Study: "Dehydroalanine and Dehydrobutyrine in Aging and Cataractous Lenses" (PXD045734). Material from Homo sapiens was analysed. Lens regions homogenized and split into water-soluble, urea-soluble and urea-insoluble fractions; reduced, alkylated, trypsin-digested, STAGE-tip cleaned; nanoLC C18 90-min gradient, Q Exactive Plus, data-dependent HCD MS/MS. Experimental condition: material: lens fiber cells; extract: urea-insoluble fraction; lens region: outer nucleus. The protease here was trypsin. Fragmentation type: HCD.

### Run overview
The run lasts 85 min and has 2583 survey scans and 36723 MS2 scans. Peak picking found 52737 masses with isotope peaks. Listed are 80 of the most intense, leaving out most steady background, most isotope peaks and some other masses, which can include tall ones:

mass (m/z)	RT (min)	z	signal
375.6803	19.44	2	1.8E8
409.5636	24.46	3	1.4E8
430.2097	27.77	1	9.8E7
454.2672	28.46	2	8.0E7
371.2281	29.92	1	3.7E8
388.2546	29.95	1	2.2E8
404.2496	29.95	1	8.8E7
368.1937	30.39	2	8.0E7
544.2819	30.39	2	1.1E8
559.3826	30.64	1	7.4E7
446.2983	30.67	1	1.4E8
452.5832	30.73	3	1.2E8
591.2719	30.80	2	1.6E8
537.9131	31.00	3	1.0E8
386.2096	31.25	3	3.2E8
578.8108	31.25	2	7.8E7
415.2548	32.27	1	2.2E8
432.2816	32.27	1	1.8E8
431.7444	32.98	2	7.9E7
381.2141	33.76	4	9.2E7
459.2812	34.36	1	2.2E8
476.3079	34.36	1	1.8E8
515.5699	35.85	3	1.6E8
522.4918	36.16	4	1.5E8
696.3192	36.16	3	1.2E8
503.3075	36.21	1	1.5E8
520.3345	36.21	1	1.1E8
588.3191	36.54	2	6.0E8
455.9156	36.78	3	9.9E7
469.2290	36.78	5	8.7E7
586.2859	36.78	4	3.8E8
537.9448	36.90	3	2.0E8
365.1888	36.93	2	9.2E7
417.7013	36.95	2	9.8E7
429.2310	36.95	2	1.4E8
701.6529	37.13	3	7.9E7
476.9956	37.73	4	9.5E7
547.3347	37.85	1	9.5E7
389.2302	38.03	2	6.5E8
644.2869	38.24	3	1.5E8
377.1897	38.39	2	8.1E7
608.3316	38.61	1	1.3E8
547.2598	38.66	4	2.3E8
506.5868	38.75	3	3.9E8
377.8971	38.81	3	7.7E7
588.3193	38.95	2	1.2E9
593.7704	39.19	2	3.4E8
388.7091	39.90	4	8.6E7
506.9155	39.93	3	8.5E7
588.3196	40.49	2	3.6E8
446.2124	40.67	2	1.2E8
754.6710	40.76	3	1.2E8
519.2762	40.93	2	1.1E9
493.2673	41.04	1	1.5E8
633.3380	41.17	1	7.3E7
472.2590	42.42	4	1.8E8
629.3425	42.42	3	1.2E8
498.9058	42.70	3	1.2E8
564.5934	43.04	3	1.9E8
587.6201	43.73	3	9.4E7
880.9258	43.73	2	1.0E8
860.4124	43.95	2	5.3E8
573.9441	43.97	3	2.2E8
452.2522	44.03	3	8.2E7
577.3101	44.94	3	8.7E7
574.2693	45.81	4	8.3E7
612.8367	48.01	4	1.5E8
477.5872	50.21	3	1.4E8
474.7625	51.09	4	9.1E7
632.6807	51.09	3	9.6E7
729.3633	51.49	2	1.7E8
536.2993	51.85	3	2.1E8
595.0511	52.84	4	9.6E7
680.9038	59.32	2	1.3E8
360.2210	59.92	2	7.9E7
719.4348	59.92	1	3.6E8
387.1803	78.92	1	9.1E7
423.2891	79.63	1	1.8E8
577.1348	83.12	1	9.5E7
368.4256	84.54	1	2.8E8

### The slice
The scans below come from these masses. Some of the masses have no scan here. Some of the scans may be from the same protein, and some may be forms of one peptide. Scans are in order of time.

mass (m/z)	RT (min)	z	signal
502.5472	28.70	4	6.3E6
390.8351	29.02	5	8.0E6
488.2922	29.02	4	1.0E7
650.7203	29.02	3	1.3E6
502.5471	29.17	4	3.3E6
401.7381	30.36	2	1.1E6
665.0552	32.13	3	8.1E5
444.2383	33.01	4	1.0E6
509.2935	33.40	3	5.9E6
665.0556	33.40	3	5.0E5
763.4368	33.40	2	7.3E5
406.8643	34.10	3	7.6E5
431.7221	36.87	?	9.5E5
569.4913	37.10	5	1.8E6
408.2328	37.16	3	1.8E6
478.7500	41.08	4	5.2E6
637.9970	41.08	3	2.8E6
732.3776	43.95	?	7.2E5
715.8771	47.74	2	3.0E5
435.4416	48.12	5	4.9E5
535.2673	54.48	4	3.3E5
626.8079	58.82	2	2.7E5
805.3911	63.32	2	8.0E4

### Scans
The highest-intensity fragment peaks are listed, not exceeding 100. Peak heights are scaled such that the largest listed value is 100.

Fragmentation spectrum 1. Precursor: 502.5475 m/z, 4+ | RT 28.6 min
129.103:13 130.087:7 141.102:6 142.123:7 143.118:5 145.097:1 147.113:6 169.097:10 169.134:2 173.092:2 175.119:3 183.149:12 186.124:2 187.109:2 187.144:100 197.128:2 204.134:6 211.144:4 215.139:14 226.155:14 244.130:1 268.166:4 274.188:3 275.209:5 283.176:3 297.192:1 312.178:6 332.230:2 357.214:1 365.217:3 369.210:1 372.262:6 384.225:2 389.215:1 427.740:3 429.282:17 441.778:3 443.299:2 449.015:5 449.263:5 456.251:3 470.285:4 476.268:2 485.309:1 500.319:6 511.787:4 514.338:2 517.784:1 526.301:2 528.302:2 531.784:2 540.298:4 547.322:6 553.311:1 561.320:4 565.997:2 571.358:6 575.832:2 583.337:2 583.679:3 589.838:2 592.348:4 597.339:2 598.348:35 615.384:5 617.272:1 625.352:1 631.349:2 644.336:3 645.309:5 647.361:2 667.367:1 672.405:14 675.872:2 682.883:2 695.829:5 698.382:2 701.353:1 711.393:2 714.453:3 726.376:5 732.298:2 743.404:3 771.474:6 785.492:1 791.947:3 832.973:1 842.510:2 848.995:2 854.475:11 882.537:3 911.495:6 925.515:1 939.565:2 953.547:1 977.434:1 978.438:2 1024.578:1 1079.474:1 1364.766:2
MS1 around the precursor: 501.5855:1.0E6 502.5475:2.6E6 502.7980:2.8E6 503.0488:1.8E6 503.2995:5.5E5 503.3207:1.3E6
What it could be:
1. TIPITREEKPAVTAAPK(+57.02)K | 65%
2. something else | 35%
Protein: Alpha-crystallin B chain (CRYAB, P02511), if the peptide is right
Peak annotations: {"187.14": "a2", "598.35": "y16+++", "429.28": "y3", "215.14": "b2", "226.16": "KP internal", "672.41": "y6", "129.10": "y1-H2O", "183.15": "IP-CO internal", "169.10": "PA internal", "130.09": "y1-NH3", "147.11": "y1", "141.10": "PA-CO internal", "571.36": "y5", "500.32": "y4", "771.47": "y7", "449.02": "y16++++", "726.38": "PITREE internal", "449.26": "y16++++ isotope", "470.29": "y9++", "211.14": "IP internal", "268.17": "PAV internal", "791.95": "y14++", "283.18": "PK(+57.02) internal", "842.51": "y8", "197.13": "b2-H2O", "939.57": "y9", "173.09": "TA internal", "583.34": "b10++", "597.34": "PITRE internal", "332.23": "y2", "528.30": "y14+++", "566.00": "y15+++", "244.13": "TAA internal", "297.19": "KPA internal", "145.10": "TA-CO internal"}

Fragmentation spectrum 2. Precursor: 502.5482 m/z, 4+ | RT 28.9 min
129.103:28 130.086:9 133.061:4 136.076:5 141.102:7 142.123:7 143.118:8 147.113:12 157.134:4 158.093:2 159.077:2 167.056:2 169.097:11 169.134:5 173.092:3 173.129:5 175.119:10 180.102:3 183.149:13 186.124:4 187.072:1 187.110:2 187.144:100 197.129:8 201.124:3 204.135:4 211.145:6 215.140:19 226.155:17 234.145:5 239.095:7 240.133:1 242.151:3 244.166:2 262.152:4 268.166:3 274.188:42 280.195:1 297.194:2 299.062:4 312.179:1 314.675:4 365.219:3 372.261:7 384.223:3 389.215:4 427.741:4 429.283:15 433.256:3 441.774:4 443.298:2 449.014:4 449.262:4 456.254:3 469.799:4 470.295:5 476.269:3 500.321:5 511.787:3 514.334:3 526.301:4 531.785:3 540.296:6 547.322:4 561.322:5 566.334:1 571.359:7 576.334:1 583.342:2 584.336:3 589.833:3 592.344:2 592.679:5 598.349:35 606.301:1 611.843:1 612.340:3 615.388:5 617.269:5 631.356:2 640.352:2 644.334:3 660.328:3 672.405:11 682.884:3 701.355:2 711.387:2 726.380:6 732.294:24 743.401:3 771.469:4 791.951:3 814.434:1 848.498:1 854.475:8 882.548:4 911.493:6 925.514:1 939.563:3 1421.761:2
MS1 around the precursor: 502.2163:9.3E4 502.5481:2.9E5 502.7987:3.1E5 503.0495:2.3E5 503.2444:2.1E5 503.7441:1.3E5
What it could be:
1. TIPITREEKPAVTAAPK(+57.02)K | 70%
2. something else | 30%
Protein: Alpha-crystallin B chain (CRYAB, P02511), if the peptide is right
Peak annotations: {"187.14": "a2", "598.35": "y16+++", "129.10": "y1-H2O", "215.14": "b2", "429.28": "y3", "147.11": "y1", "672.41": "y6", "130.09": "y1-NH3", "197.13": "b2-H2O", "571.36": "y5", "726.38": "PITREE internal", "500.32": "y4", "449.01": "y16++++", "449.26": "y16++++ isotope", "771.47": "y7", "791.95": "y14++", "242.15": "y4-NH3++", "268.17": "PAV internal", "939.56": "y9", "297.19": "KPA internal", "848.50": "y15++", "240.13": "AAP internal"}

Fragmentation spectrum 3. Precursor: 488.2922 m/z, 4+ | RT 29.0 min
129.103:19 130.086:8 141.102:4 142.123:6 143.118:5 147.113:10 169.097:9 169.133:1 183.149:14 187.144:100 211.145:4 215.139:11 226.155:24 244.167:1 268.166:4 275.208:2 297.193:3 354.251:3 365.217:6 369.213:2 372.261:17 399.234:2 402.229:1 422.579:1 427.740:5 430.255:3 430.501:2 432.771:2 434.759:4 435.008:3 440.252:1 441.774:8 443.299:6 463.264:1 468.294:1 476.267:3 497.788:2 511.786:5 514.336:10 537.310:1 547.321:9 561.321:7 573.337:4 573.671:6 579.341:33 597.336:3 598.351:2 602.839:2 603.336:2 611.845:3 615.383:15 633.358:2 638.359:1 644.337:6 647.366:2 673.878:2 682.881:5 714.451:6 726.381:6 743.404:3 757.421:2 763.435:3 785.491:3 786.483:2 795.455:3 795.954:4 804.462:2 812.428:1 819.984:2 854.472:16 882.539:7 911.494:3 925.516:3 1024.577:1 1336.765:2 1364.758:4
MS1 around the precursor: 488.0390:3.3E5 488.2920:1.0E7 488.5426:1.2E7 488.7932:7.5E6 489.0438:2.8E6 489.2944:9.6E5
What it could be:
1. TIPITREEKPAVTAAPKK | 99%
Protein: Alpha-crystallin B chain (CRYAB, P02511)
Peak annotations: {"187.14": "a2", "579.34": "y16+++", "226.16": "KP internal", "129.10": "y1-H2O", "372.26": "y3", "615.38": "y6", "183.15": "IP-CO internal", "215.14": "b2", "147.11": "y1", "514.34": "y5", "169.10": "PA internal", "441.77": "y9++", "130.09": "y1-NH3", "882.54": "y9", "443.30": "y4", "726.38": "PITREE internal", "714.45": "y7", "141.10": "PA-CO internal", "211.15": "IP internal", "268.17": "PAV internal", "434.76": "y16++++", "785.49": "y8", "763.44": "y14++", "435.01": "y16++++ isotope", "297.19": "KPA internal", "354.25": "y3-H2O", "597.34": "PITRE internal", "275.21": "y2", "819.98": "y15++", "369.21": "PAVT internal", "598.35": "y6-NH3", "432.77": "y9-H2O++", "440.25": "PAVTA internal", "468.29": "PITR internal"}

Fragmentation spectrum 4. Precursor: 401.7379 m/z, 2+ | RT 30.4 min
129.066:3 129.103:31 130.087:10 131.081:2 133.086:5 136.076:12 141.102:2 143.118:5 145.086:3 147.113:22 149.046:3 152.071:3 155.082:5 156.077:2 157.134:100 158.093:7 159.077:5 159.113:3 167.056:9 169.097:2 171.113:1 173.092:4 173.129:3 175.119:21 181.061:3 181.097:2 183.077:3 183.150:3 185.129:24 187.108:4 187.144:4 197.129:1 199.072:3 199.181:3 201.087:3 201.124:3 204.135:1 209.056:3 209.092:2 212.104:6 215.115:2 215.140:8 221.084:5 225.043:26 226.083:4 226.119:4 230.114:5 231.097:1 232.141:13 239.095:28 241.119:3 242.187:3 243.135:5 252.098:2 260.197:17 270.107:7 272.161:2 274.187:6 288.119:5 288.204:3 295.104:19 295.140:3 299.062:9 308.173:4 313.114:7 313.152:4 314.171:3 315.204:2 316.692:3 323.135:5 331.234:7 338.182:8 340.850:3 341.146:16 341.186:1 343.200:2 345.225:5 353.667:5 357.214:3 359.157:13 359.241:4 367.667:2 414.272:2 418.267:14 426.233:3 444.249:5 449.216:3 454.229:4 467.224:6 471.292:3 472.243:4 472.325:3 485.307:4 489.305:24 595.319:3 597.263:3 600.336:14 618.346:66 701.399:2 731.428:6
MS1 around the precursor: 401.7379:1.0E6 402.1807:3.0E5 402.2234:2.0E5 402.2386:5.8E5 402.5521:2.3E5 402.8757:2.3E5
What it could be:
1. ALQ(+0.98)ASALK | 99%
Protein: Fructose-bisphosphate aldolase A (ALDOA, P04075)
Peak annotations: {"157.13": "a2", "618.35": "y6", "129.10": "y1-H2O", "489.31": "y5", "185.13": "b2", "147.11": "y1", "260.20": "y2", "418.27": "y4", "600.34": "y6-H2O", "359.16": "Q(+0.98)ASA internal", "130.09": "y1-NH3", "215.14": "LQ(+0.98)-CO internal", "331.23": "y3", "270.11": "Q(+0.98)AS-H2O internal", "212.10": "ASA-H2O internal", "731.43": "y7", "243.14": "LQ(+0.98) internal", "159.08": "AS internal", "230.11": "ASA internal", "288.12": "Q(+0.98)AS internal", "444.25": "a5", "173.09": "Q(+0.98)A-CO internal", "472.24": "b5", "454.23": "b5-H2O", "357.21": "y7-H2O++", "314.17": "b3", "201.12": "y4-NH3++", "242.19": "y2-H2O", "471.29": "y5-H2O", "201.09": "Q(+0.98)A internal", "272.16": "SAL internal", "343.20": "ASAL internal", "131.08": "AS-CO internal"}

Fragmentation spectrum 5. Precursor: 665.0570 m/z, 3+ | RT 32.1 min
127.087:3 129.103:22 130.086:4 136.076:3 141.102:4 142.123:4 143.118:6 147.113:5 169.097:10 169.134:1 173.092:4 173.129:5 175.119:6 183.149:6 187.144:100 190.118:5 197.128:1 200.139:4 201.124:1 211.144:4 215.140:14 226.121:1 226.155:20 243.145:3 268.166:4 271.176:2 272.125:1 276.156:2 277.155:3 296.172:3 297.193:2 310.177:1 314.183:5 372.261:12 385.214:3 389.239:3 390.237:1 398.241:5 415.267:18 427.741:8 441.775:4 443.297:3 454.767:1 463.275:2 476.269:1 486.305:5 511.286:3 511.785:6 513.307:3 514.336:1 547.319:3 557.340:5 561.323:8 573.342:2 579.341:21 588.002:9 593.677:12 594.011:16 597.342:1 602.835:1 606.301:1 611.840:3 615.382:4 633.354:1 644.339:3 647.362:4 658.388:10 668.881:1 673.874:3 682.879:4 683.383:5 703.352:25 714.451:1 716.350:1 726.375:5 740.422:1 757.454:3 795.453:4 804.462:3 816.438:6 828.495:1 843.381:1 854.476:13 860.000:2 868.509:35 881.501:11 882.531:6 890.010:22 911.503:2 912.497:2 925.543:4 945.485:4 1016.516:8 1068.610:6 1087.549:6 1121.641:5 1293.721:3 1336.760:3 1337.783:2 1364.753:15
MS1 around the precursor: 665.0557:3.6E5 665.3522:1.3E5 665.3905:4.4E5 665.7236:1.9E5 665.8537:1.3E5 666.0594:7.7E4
What it could be: none found

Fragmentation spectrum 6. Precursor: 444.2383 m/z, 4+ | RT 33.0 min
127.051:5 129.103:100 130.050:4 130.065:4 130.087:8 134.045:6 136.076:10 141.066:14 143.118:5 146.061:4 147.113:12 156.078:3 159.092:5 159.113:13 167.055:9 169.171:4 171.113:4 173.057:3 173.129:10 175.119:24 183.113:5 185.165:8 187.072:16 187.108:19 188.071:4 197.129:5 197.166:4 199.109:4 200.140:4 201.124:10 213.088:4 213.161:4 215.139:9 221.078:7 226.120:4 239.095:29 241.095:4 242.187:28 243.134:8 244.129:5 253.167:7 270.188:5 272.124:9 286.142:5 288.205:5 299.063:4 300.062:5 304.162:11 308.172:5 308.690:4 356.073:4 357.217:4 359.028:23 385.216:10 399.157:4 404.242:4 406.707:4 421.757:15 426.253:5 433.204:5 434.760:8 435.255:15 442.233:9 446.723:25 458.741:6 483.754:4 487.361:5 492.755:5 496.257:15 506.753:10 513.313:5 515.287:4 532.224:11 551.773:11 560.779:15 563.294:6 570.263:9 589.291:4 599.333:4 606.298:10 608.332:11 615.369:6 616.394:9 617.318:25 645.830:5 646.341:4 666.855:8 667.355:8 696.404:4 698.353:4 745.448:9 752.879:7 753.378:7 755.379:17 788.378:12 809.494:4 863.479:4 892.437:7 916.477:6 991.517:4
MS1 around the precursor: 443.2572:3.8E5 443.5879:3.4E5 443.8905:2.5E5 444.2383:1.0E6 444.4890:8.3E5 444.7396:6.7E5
What it could be:
1. (+57.02)-VLGDVIEVHGKHEER | 65%
2. VLGD(+57.02)VIEVHGKHEER | 25%
Protein: Alpha-crystallin B chain (CRYAB, P02511)
Peak annotations (top candidate): {"129.10": "a1", "242.19": "a2", "617.32": "y10++", "446.72": "y7++", "175.12": "y1", "755.38": "y6", "560.78": "y9++", "496.26": "y8++", "304.16": "y2", "551.77": "y9-H2O++", "570.26": "y4", "442.23": "b4", "272.12": "GDV internal", "667.36": "y11++ isotope", "666.86": "y11++", "753.38": "y13++ isotope", "892.44": "y7", "752.88": "y13++", "286.14": "LGD internal", "433.20": "y3", "698.35": "y5"}

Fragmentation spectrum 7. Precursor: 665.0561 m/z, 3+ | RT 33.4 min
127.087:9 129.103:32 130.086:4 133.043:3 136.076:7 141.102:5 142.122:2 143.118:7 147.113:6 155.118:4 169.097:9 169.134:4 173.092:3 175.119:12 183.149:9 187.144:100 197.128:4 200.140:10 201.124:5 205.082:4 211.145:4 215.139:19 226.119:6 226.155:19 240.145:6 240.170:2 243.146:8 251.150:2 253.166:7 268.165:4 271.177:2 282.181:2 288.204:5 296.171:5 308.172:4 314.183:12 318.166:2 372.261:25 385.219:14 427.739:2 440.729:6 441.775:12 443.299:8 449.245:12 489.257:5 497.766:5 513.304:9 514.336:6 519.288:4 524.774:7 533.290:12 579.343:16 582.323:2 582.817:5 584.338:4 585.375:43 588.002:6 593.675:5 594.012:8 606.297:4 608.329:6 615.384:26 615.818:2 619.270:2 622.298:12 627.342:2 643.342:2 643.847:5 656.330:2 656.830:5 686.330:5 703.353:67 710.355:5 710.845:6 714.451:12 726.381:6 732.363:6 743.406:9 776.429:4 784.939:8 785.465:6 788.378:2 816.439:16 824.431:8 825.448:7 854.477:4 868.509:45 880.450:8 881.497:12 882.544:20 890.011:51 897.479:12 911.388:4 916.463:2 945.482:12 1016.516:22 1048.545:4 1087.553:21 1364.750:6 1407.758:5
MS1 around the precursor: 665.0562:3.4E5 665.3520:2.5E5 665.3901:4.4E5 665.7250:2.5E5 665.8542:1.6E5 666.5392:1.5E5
What it could be: unknown

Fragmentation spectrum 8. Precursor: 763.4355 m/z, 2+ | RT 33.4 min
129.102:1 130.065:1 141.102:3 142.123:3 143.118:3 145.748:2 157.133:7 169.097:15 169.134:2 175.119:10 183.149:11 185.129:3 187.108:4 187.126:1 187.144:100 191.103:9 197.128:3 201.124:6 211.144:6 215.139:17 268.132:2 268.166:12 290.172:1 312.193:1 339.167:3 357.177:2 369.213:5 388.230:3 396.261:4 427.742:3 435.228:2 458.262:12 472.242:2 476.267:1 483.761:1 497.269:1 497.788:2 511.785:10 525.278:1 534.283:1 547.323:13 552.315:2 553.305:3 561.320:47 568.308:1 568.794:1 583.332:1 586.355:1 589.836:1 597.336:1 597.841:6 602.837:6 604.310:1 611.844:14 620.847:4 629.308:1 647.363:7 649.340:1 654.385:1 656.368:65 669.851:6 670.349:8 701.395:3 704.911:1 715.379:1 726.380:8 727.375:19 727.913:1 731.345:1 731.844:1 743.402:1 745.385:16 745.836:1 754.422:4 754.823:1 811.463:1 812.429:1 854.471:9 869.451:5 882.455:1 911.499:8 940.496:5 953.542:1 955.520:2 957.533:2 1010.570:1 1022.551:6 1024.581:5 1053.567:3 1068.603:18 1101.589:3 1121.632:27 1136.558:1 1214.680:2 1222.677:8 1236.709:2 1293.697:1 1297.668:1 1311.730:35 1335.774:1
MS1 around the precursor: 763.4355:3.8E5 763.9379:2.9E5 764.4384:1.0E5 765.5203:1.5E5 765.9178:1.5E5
Compared with scan 3, the neutral mass is about 424.28 Da lighter. Shared peaks include that scan's b2. Shifted by that mass: that scan's y6 to 191.10 (y2 here), y7 to 290.17 (y3 here), y9 to 458.26 (y5 here).
What it could be:
1. TIPITREEKPAVTA | 99%
Protein: Alpha-crystallin B chain (CRYAB, P02511)
Peak annotations: {"187.14": "a2", "656.37": "y12++", "1311.73": "y12", "1068.60": "b9", "215.14": "b2", "169.10": "PA internal", "268.17": "PAV internal", "458.26": "y5", "183.15": "IP-CO internal", "191.10": "y2", "726.38": "PITREE internal", "647.36": "y12-H2O++", "201.12": "VT internal", "211.14": "IP internal", "369.21": "PAVT internal", "396.26": "KPAV internal", "754.42": "prec-H2O++", "1101.59": "y10", "141.10": "PA-CO internal", "197.13": "b2-H2O", "1214.68": "y11", "1236.71": "b11", "290.17": "y3", "811.46": "b7", "312.19": "b3", "1335.77": "b12", "586.36": "y6", "597.34": "PITRE internal", "583.33": "b10++"}

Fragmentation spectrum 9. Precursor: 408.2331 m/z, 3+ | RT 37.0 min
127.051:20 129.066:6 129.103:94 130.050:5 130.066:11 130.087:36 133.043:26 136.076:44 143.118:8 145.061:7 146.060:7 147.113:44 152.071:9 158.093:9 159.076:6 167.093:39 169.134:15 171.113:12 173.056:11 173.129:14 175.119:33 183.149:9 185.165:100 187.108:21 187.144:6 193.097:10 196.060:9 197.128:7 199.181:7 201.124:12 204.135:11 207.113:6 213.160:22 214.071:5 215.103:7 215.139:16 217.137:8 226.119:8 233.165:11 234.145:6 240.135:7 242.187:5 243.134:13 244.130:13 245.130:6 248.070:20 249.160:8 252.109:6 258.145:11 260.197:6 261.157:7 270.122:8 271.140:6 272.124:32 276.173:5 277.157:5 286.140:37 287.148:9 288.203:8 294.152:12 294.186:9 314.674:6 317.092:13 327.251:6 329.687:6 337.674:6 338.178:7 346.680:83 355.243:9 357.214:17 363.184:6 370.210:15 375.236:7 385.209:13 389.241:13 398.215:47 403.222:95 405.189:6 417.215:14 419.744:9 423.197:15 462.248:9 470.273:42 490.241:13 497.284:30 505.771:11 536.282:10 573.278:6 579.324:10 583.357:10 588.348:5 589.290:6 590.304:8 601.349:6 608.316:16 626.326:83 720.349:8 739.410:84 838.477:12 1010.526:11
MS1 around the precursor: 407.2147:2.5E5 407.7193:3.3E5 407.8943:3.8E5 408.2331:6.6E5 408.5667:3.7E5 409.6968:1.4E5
What it could be:
1. VLGDVIEVH(+57.02)GK | 60%
2. VLGDVIEVHGK(+57.02) | 10%
3. something else | 30%
Protein: Alpha-crystallin B chain (CRYAB, P02511), if the peptide is right
Peak annotations (top candidate): {"185.17": "a2", "129.10": "y1-H2O", "739.41": "y6", "626.33": "y5", "398.22": "y3", "147.11": "y1", "286.14": "LGD internal", "130.09": "y1-NH3", "272.12": "GDV internal", "497.28": "y4", "213.16": "b2", "187.11": "y2-NH3", "357.21": "a4", "608.32": "y5-H2O", "423.20": "EVH(+57.02) internal", "370.21": "y6++", "385.21": "b4", "838.48": "y7", "505.77": "y9++", "204.14": "y2", "1010.53": "y9", "536.28": "IEVH(+57.02) internal", "419.74": "y7++", "405.19": "EVH(+57.02)-H2O internal", "242.19": "a3"}

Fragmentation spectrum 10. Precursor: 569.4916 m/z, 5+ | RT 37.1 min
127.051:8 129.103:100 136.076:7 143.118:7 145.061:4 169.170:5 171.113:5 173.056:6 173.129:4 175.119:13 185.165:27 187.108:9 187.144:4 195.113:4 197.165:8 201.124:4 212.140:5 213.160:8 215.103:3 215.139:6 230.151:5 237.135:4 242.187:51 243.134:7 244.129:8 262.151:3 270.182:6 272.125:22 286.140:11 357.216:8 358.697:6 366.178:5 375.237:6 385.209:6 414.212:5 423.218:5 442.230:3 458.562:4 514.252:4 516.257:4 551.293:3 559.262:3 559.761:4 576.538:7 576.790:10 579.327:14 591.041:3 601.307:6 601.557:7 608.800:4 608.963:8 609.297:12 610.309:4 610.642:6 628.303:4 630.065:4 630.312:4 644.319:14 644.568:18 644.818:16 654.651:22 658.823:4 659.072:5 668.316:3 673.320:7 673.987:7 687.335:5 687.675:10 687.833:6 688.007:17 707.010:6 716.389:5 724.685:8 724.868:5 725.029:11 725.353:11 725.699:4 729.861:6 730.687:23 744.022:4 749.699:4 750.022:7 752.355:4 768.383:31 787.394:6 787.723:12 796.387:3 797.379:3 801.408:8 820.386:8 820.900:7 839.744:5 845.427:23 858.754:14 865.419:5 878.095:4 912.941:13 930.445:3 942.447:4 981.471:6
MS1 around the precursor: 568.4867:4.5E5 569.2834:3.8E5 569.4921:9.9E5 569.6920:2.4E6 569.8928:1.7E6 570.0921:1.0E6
What it could be:
1. VLGD(+57.02)VIEVHGKHEERQDEHGFISR | 30%
2. VLGDVIE(+57.02)VHGKHEERQDEHGFISR | 20%
3. (+57.02)-VLGDVIEVHGKHEERQDEHGFISR | 10%
4. VLGDVIEVH(+57.02)GKHEERQDEHGFISR | 10%
5. something else | 30%
Protein: Alpha-crystallin B chain (CRYAB, P02511), if the peptide is right
Peak annotations (top candidate): {"242.19": "a3", "768.38": "y19+++", "185.17": "a2", "845.43": "y7", "730.69": "y18+++", "654.65": "y16+++", "688.01": "y17+++ isotope", "579.33": "y5", "858.75": "y21+++", "912.94": "y15++", "175.12": "y1", "609.30": "y15+++ isotope", "687.68": "y17+++", "801.41": "y20+++", "820.39": "y13++", "213.16": "b2", "608.96": "y15+++", "375.24": "y3", "270.18": "b3", "358.70": "y6++", "981.47": "y16++", "687.83": "y11++ isotope", "385.21": "D(+57.02)VI internal", "414.21": "y7-H2O++", "716.39": "y6", "687.34": "y11++", "423.22": "y7++", "366.18": "EVH internal", "514.25": "D(+57.02)VIE internal", "942.45": "y8-H2O", "458.56": "y11+++", "442.23": "b4", "262.15": "y2"}

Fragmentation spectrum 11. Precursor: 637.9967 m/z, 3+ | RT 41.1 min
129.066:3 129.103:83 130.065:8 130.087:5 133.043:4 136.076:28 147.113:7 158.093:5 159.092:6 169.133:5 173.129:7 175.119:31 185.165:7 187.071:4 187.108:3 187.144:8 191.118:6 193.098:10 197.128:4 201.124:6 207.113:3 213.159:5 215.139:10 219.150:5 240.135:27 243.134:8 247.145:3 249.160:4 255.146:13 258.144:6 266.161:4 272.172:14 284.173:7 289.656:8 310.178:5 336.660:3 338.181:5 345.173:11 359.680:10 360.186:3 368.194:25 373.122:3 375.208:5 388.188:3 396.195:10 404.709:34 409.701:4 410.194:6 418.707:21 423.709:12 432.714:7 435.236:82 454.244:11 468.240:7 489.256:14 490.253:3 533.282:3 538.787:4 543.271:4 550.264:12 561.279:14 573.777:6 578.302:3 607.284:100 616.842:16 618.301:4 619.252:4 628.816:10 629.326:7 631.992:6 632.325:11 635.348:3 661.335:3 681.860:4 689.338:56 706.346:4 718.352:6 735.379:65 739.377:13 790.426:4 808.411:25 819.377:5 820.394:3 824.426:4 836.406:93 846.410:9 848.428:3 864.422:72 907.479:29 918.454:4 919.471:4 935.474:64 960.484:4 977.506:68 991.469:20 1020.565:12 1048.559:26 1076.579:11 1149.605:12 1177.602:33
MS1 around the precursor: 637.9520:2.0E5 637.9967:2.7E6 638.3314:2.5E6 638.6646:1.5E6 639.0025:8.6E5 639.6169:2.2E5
What it could be:
1. AFRGEQFVLEKGDYPR | 99%
Protein: Beta-crystallin B3 (CRYBB3, P26998)
Peak annotations: {"607.28": "y5", "836.41": "b7", "435.24": "y3", "864.42": "y7", "977.51": "y8", "735.38": "y6", "935.47": "b8", "689.34": "b6", "1177.60": "b10", "175.12": "y1", "907.48": "a8", "136.08": "imm Y", "240.14": "EK-H2O internal", "1048.56": "b9", "808.41": "a7", "368.19": "y6++", "418.71": "b7++", "489.26": "y8++", "272.17": "y2", "561.28": "b5", "255.15": "y2-NH3", "739.38": "b13++", "1020.57": "a9", "1149.61": "a10", "423.71": "y7-H2O++", "550.26": "y4", "345.17": "b6++", "632.33": "prec-NH3+++", "1076.58": "y9", "215.14": "LE-CO internal", "359.68": "y6-NH3++", "846.41": "y7-H2O", "243.13": "LE internal", "468.24": "b8++", "432.71": "y7++", "185.17": "VL-CO internal", "191.12": "a2", "631.99": "prec-H2O+++", "718.35": "y6-NH3", "410.19": "b7-NH3++", "258.14": "EK internal", "158.09": "y1-NH3", "219.15": "FV-CO internal", "819.38": "b7-NH3", "213.16": "VL internal", "543.27": "b5-H2O", "960.48": "y8-NH3", "918.45": "b8-NH3", "409.70": "b7-H2O++", "681.86": "b12++", "187.07": "GE internal", "538.79": "y9++", "247.15": "FV internal", "336.66": "b6-NH3++", "533.28": "a5"}

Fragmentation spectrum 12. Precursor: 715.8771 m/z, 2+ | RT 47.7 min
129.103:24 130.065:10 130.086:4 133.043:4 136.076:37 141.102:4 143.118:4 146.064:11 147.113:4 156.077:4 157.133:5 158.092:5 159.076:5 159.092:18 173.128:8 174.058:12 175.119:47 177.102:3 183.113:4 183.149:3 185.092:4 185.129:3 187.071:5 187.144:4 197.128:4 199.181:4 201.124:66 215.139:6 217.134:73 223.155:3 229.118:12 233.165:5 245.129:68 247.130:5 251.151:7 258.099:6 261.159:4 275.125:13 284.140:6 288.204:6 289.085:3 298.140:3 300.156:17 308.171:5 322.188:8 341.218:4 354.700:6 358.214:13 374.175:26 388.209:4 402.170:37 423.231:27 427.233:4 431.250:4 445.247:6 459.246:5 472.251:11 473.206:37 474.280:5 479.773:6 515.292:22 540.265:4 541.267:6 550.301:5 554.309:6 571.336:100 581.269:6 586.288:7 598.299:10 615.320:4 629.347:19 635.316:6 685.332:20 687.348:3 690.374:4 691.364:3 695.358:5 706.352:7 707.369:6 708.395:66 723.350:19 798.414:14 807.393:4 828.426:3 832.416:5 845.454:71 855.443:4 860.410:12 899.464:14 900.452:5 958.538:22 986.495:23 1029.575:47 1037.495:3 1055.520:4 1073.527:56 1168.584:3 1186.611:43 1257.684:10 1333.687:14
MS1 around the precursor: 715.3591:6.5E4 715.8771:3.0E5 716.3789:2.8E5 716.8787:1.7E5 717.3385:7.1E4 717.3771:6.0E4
What it could be:
1. (+42.01)-MDIAIHHPWIR | 99%
Protein: Alpha-crystallin B chain (CRYAB, P02511)
Peak annotations: {"571.34": "y4", "845.45": "y6", "201.12": "DI-CO internal", "708.40": "y5", "1029.58": "y8", "175.12": "y1", "402.17": "b3", "473.21": "b4", "423.23": "y6++", "374.18": "a3", "958.54": "y7", "515.29": "y8++", "629.35": "y10++", "723.35": "b6", "159.09": "imm W", "300.16": "DIA internal", "275.13": "HH internal", "229.12": "DI internal", "174.06": "b1", "860.41": "b7", "146.06": "a1", "1257.68": "y10", "322.19": "AIH internal", "251.15": "IH internal", "586.29": "b5", "479.77": "y7++", "554.31": "y4-NH3", "284.14": "PW internal", "354.70": "y5++", "288.20": "y2", "695.36": "a6", "832.42": "a7", "474.28": "y3", "158.09": "y1-NH3", "247.13": "HH-CO internal", "157.13": "IA-CO internal", "459.25": "AIHH internal", "388.21": "IHH internal", "289.09": "b2", "691.36": "y5-NH3", "828.43": "y6-NH3", "185.13": "IA internal", "223.16": "IH-CO internal"}

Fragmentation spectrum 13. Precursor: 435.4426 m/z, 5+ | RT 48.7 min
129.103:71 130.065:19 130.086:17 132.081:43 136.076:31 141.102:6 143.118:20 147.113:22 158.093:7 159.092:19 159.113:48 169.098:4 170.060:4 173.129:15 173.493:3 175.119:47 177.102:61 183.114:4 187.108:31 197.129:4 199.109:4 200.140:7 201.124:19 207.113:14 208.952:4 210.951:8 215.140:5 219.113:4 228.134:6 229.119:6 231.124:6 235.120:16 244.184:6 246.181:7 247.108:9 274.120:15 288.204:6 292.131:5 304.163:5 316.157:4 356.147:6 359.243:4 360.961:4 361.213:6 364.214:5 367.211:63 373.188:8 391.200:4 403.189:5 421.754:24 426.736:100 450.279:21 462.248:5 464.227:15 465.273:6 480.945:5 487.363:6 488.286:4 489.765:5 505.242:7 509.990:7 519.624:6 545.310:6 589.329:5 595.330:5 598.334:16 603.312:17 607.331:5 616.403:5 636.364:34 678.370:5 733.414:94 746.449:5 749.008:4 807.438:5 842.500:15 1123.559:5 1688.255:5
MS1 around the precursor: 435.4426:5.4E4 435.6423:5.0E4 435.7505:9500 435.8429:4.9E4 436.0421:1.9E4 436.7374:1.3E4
What it could be:
1. (+57.02)-FSVNLDVKHFSPEELKVK | 70%
2. something else | 30%
Protein: Alpha-crystallin B chain (CRYAB, P02511), if the peptide is right
Peak annotations: {"129.10": "y1-H2O", "177.10": "a1", "421.75": "y7++", "147.11": "y1", "130.09": "y1-NH3", "598.33": "y10-H2O++", "274.12": "b2-H2O", "842.50": "y7", "373.19": "b3-H2O", "246.18": "y2", "505.24": "b4", "465.27": "y8++", "487.36": "y4", "244.18": "y4++", "292.13": "b2", "616.40": "y5", "480.95": "y12+++", "607.33": "y10++", "391.20": "b3"}

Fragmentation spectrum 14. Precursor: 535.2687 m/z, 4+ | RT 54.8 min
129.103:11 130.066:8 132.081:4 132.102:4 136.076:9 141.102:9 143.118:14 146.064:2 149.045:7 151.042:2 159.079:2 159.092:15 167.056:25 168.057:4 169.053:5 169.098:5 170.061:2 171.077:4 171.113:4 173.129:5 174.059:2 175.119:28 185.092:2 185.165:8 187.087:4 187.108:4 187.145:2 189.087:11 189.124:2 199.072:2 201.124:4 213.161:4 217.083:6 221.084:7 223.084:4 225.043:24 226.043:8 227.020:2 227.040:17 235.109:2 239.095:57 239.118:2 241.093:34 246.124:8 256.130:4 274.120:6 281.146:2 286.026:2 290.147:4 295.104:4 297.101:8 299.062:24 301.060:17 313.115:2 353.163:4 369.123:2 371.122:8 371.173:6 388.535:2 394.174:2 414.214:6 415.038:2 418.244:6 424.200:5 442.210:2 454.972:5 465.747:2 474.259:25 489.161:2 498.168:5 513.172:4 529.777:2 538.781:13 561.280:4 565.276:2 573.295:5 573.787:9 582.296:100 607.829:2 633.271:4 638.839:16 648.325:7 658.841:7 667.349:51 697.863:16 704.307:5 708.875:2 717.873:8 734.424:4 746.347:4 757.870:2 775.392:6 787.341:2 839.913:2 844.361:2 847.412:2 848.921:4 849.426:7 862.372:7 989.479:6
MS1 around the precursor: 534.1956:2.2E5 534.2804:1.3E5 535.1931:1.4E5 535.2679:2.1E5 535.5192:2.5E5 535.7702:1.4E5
What it could be:
1. APSWFDTGLSEMRLEKDR | 99%
Protein: Alpha-crystallin B chain (CRYAB, P02511)
Peak annotations: {"582.30": "y9++", "667.35": "y11++", "175.12": "y1", "474.26": "y7++", "638.84": "y10++", "159.09": "imm W", "143.12": "GL-CO internal", "538.78": "y8++", "189.09": "DT-CO internal", "573.79": "y9-NH3++", "141.10": "a2", "717.87": "y12++", "246.12": "SW-CO internal", "849.43": "y14++ isotope", "862.37": "b8", "658.84": "y11-NH3++", "274.12": "SW internal", "371.17": "PSW internal", "775.39": "y13++", "217.08": "DT internal", "414.21": "a4", "418.24": "y3", "169.10": "b2", "173.13": "LS-CO internal", "704.31": "b6", "424.20": "b4-H2O", "573.30": "y9-H2O++", "848.92": "y14++", "256.13": "b3", "633.27": "PSWFD internal", "290.15": "y2", "171.11": "GL internal", "353.16": "PSW-H2O internal", "201.12": "LS internal", "388.54": "y9+++", "442.21": "b4", "199.07": "DT-H2O internal", "708.88": "y12-H2O++", "839.91": "y14-H2O++", "844.36": "b8-H2O", "159.08": "TG internal", "465.75": "y7-NH3++", "787.34": "b7-H2O", "185.09": "PS internal", "529.78": "y8-H2O++"}

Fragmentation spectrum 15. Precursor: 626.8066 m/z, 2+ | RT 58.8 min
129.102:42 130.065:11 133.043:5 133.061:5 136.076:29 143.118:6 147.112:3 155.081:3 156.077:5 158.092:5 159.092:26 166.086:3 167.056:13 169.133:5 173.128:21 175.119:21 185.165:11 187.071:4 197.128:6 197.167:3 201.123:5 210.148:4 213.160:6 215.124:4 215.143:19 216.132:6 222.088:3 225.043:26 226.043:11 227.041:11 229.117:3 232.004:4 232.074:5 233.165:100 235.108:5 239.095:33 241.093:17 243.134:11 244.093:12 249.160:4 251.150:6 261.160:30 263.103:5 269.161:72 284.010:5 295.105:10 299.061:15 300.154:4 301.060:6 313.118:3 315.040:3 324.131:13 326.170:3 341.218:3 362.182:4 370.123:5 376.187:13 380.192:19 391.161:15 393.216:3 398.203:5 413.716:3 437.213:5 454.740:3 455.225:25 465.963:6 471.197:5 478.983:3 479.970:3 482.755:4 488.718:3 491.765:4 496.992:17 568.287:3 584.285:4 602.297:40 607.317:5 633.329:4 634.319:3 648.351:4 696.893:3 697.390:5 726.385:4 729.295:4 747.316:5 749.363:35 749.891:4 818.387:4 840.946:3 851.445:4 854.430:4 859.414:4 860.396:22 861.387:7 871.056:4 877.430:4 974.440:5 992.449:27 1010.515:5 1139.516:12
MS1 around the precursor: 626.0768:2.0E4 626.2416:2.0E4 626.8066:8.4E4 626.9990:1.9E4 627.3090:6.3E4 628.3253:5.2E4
What it could be:
1. LFDQFFGEHL | 99%
Protein: Alpha-crystallin B chain (CRYAB, P02511)
Peak annotations: {"233.17": "a2", "269.16": "y2", "602.30": "y5", "749.36": "y6", "261.16": "b2", "992.45": "y8", "455.23": "y4", "860.40": "y7-NH3", "380.19": "y3-H2O", "391.16": "FDQ internal", "324.13": "GEH internal", "376.19": "b3", "1139.52": "y9", "251.15": "y2-H2O", "437.21": "y4-H2O", "471.20": "FGEH internal", "398.20": "y3", "974.44": "y8-H2O", "877.43": "y7", "584.29": "y5-H2O", "859.41": "y7-H2O"}

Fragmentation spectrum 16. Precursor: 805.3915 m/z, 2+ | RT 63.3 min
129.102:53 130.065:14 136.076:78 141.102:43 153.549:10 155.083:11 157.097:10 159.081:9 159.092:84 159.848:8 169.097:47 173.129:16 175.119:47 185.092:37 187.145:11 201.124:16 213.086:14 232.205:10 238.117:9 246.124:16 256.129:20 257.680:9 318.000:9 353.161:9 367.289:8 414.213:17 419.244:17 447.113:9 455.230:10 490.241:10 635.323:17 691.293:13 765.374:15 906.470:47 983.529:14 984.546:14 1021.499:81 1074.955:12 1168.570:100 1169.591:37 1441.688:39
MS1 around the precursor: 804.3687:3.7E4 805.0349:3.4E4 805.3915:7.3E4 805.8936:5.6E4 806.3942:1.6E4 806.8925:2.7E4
What it could be:
1. APSWFDTGLSEMRL | 99%
Protein: Alpha-crystallin B chain (CRYAB, P02511)
Peak annotations: {"1168.57": "y10", "159.09": "imm W", "1021.50": "y9", "169.10": "b2", "906.47": "y8", "141.10": "a2", "1441.69": "y12", "185.09": "PS internal", "256.13": "b3", "635.32": "y5", "419.24": "y3", "201.12": "LS internal", "173.13": "LS-CO internal", "157.10": "PS-CO internal", "238.12": "b3-H2O"}

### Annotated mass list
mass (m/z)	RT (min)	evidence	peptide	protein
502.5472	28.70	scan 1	TIPITREEKPAVTAAPK(+57.02)K (uncertain)	CRYAB, if the peptide is right
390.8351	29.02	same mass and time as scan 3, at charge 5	TIPITREEKPAVTAAPKK	CRYAB
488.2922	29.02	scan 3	TIPITREEKPAVTAAPKK	CRYAB
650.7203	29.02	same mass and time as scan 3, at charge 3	TIPITREEKPAVTAAPKK	CRYAB
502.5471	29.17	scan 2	TIPITREEKPAVTAAPK(+57.02)K (uncertain)	CRYAB, if the peptide is right
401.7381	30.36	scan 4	ALQ(+0.98)ASALK	ALDOA
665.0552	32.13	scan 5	unlabelled	-
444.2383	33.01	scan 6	(+57.02)-VLGDVIEVHGKHEER (site uncertain)	CRYAB
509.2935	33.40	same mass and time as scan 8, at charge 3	TIPITREEKPAVTA	CRYAB
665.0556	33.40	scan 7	unlabelled	-
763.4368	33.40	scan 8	TIPITREEKPAVTA	CRYAB
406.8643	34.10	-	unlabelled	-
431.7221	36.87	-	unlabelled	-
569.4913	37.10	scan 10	VLGD(+57.02)VIEVHGKHEERQDEHGFISR (only a guess)	CRYAB, if the peptide is right
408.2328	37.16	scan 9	VLGDVIEVH(+57.02)GK (uncertain)	CRYAB, if the peptide is right
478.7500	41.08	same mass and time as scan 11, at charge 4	AFRGEQFVLEKGDYPR	CRYBB3
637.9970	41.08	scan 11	AFRGEQFVLEKGDYPR	CRYBB3
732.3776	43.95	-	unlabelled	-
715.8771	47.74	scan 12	(+42.01)-MDIAIHHPWIR	CRYAB
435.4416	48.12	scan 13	(+57.02)-FSVNLDVKHFSPEELKVK (uncertain)	CRYAB, if the peptide is right
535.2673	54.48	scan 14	APSWFDTGLSEMRLEKDR	CRYAB
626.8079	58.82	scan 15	LFDQFFGEHL	CRYAB
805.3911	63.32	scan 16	APSWFDTGLSEMRL	CRYAB

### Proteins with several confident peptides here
- Scans 3, 6, 8, 12, 14, 15 and 16: 7 peptides of Alpha-crystallin B chain (CRYAB, P02511). These scans cover residues 1-11, 23-32, 57-74, 93-107 and 158-175 of its 175 residues. Scans 1, 2, 9, 10 and 13 may belong here too.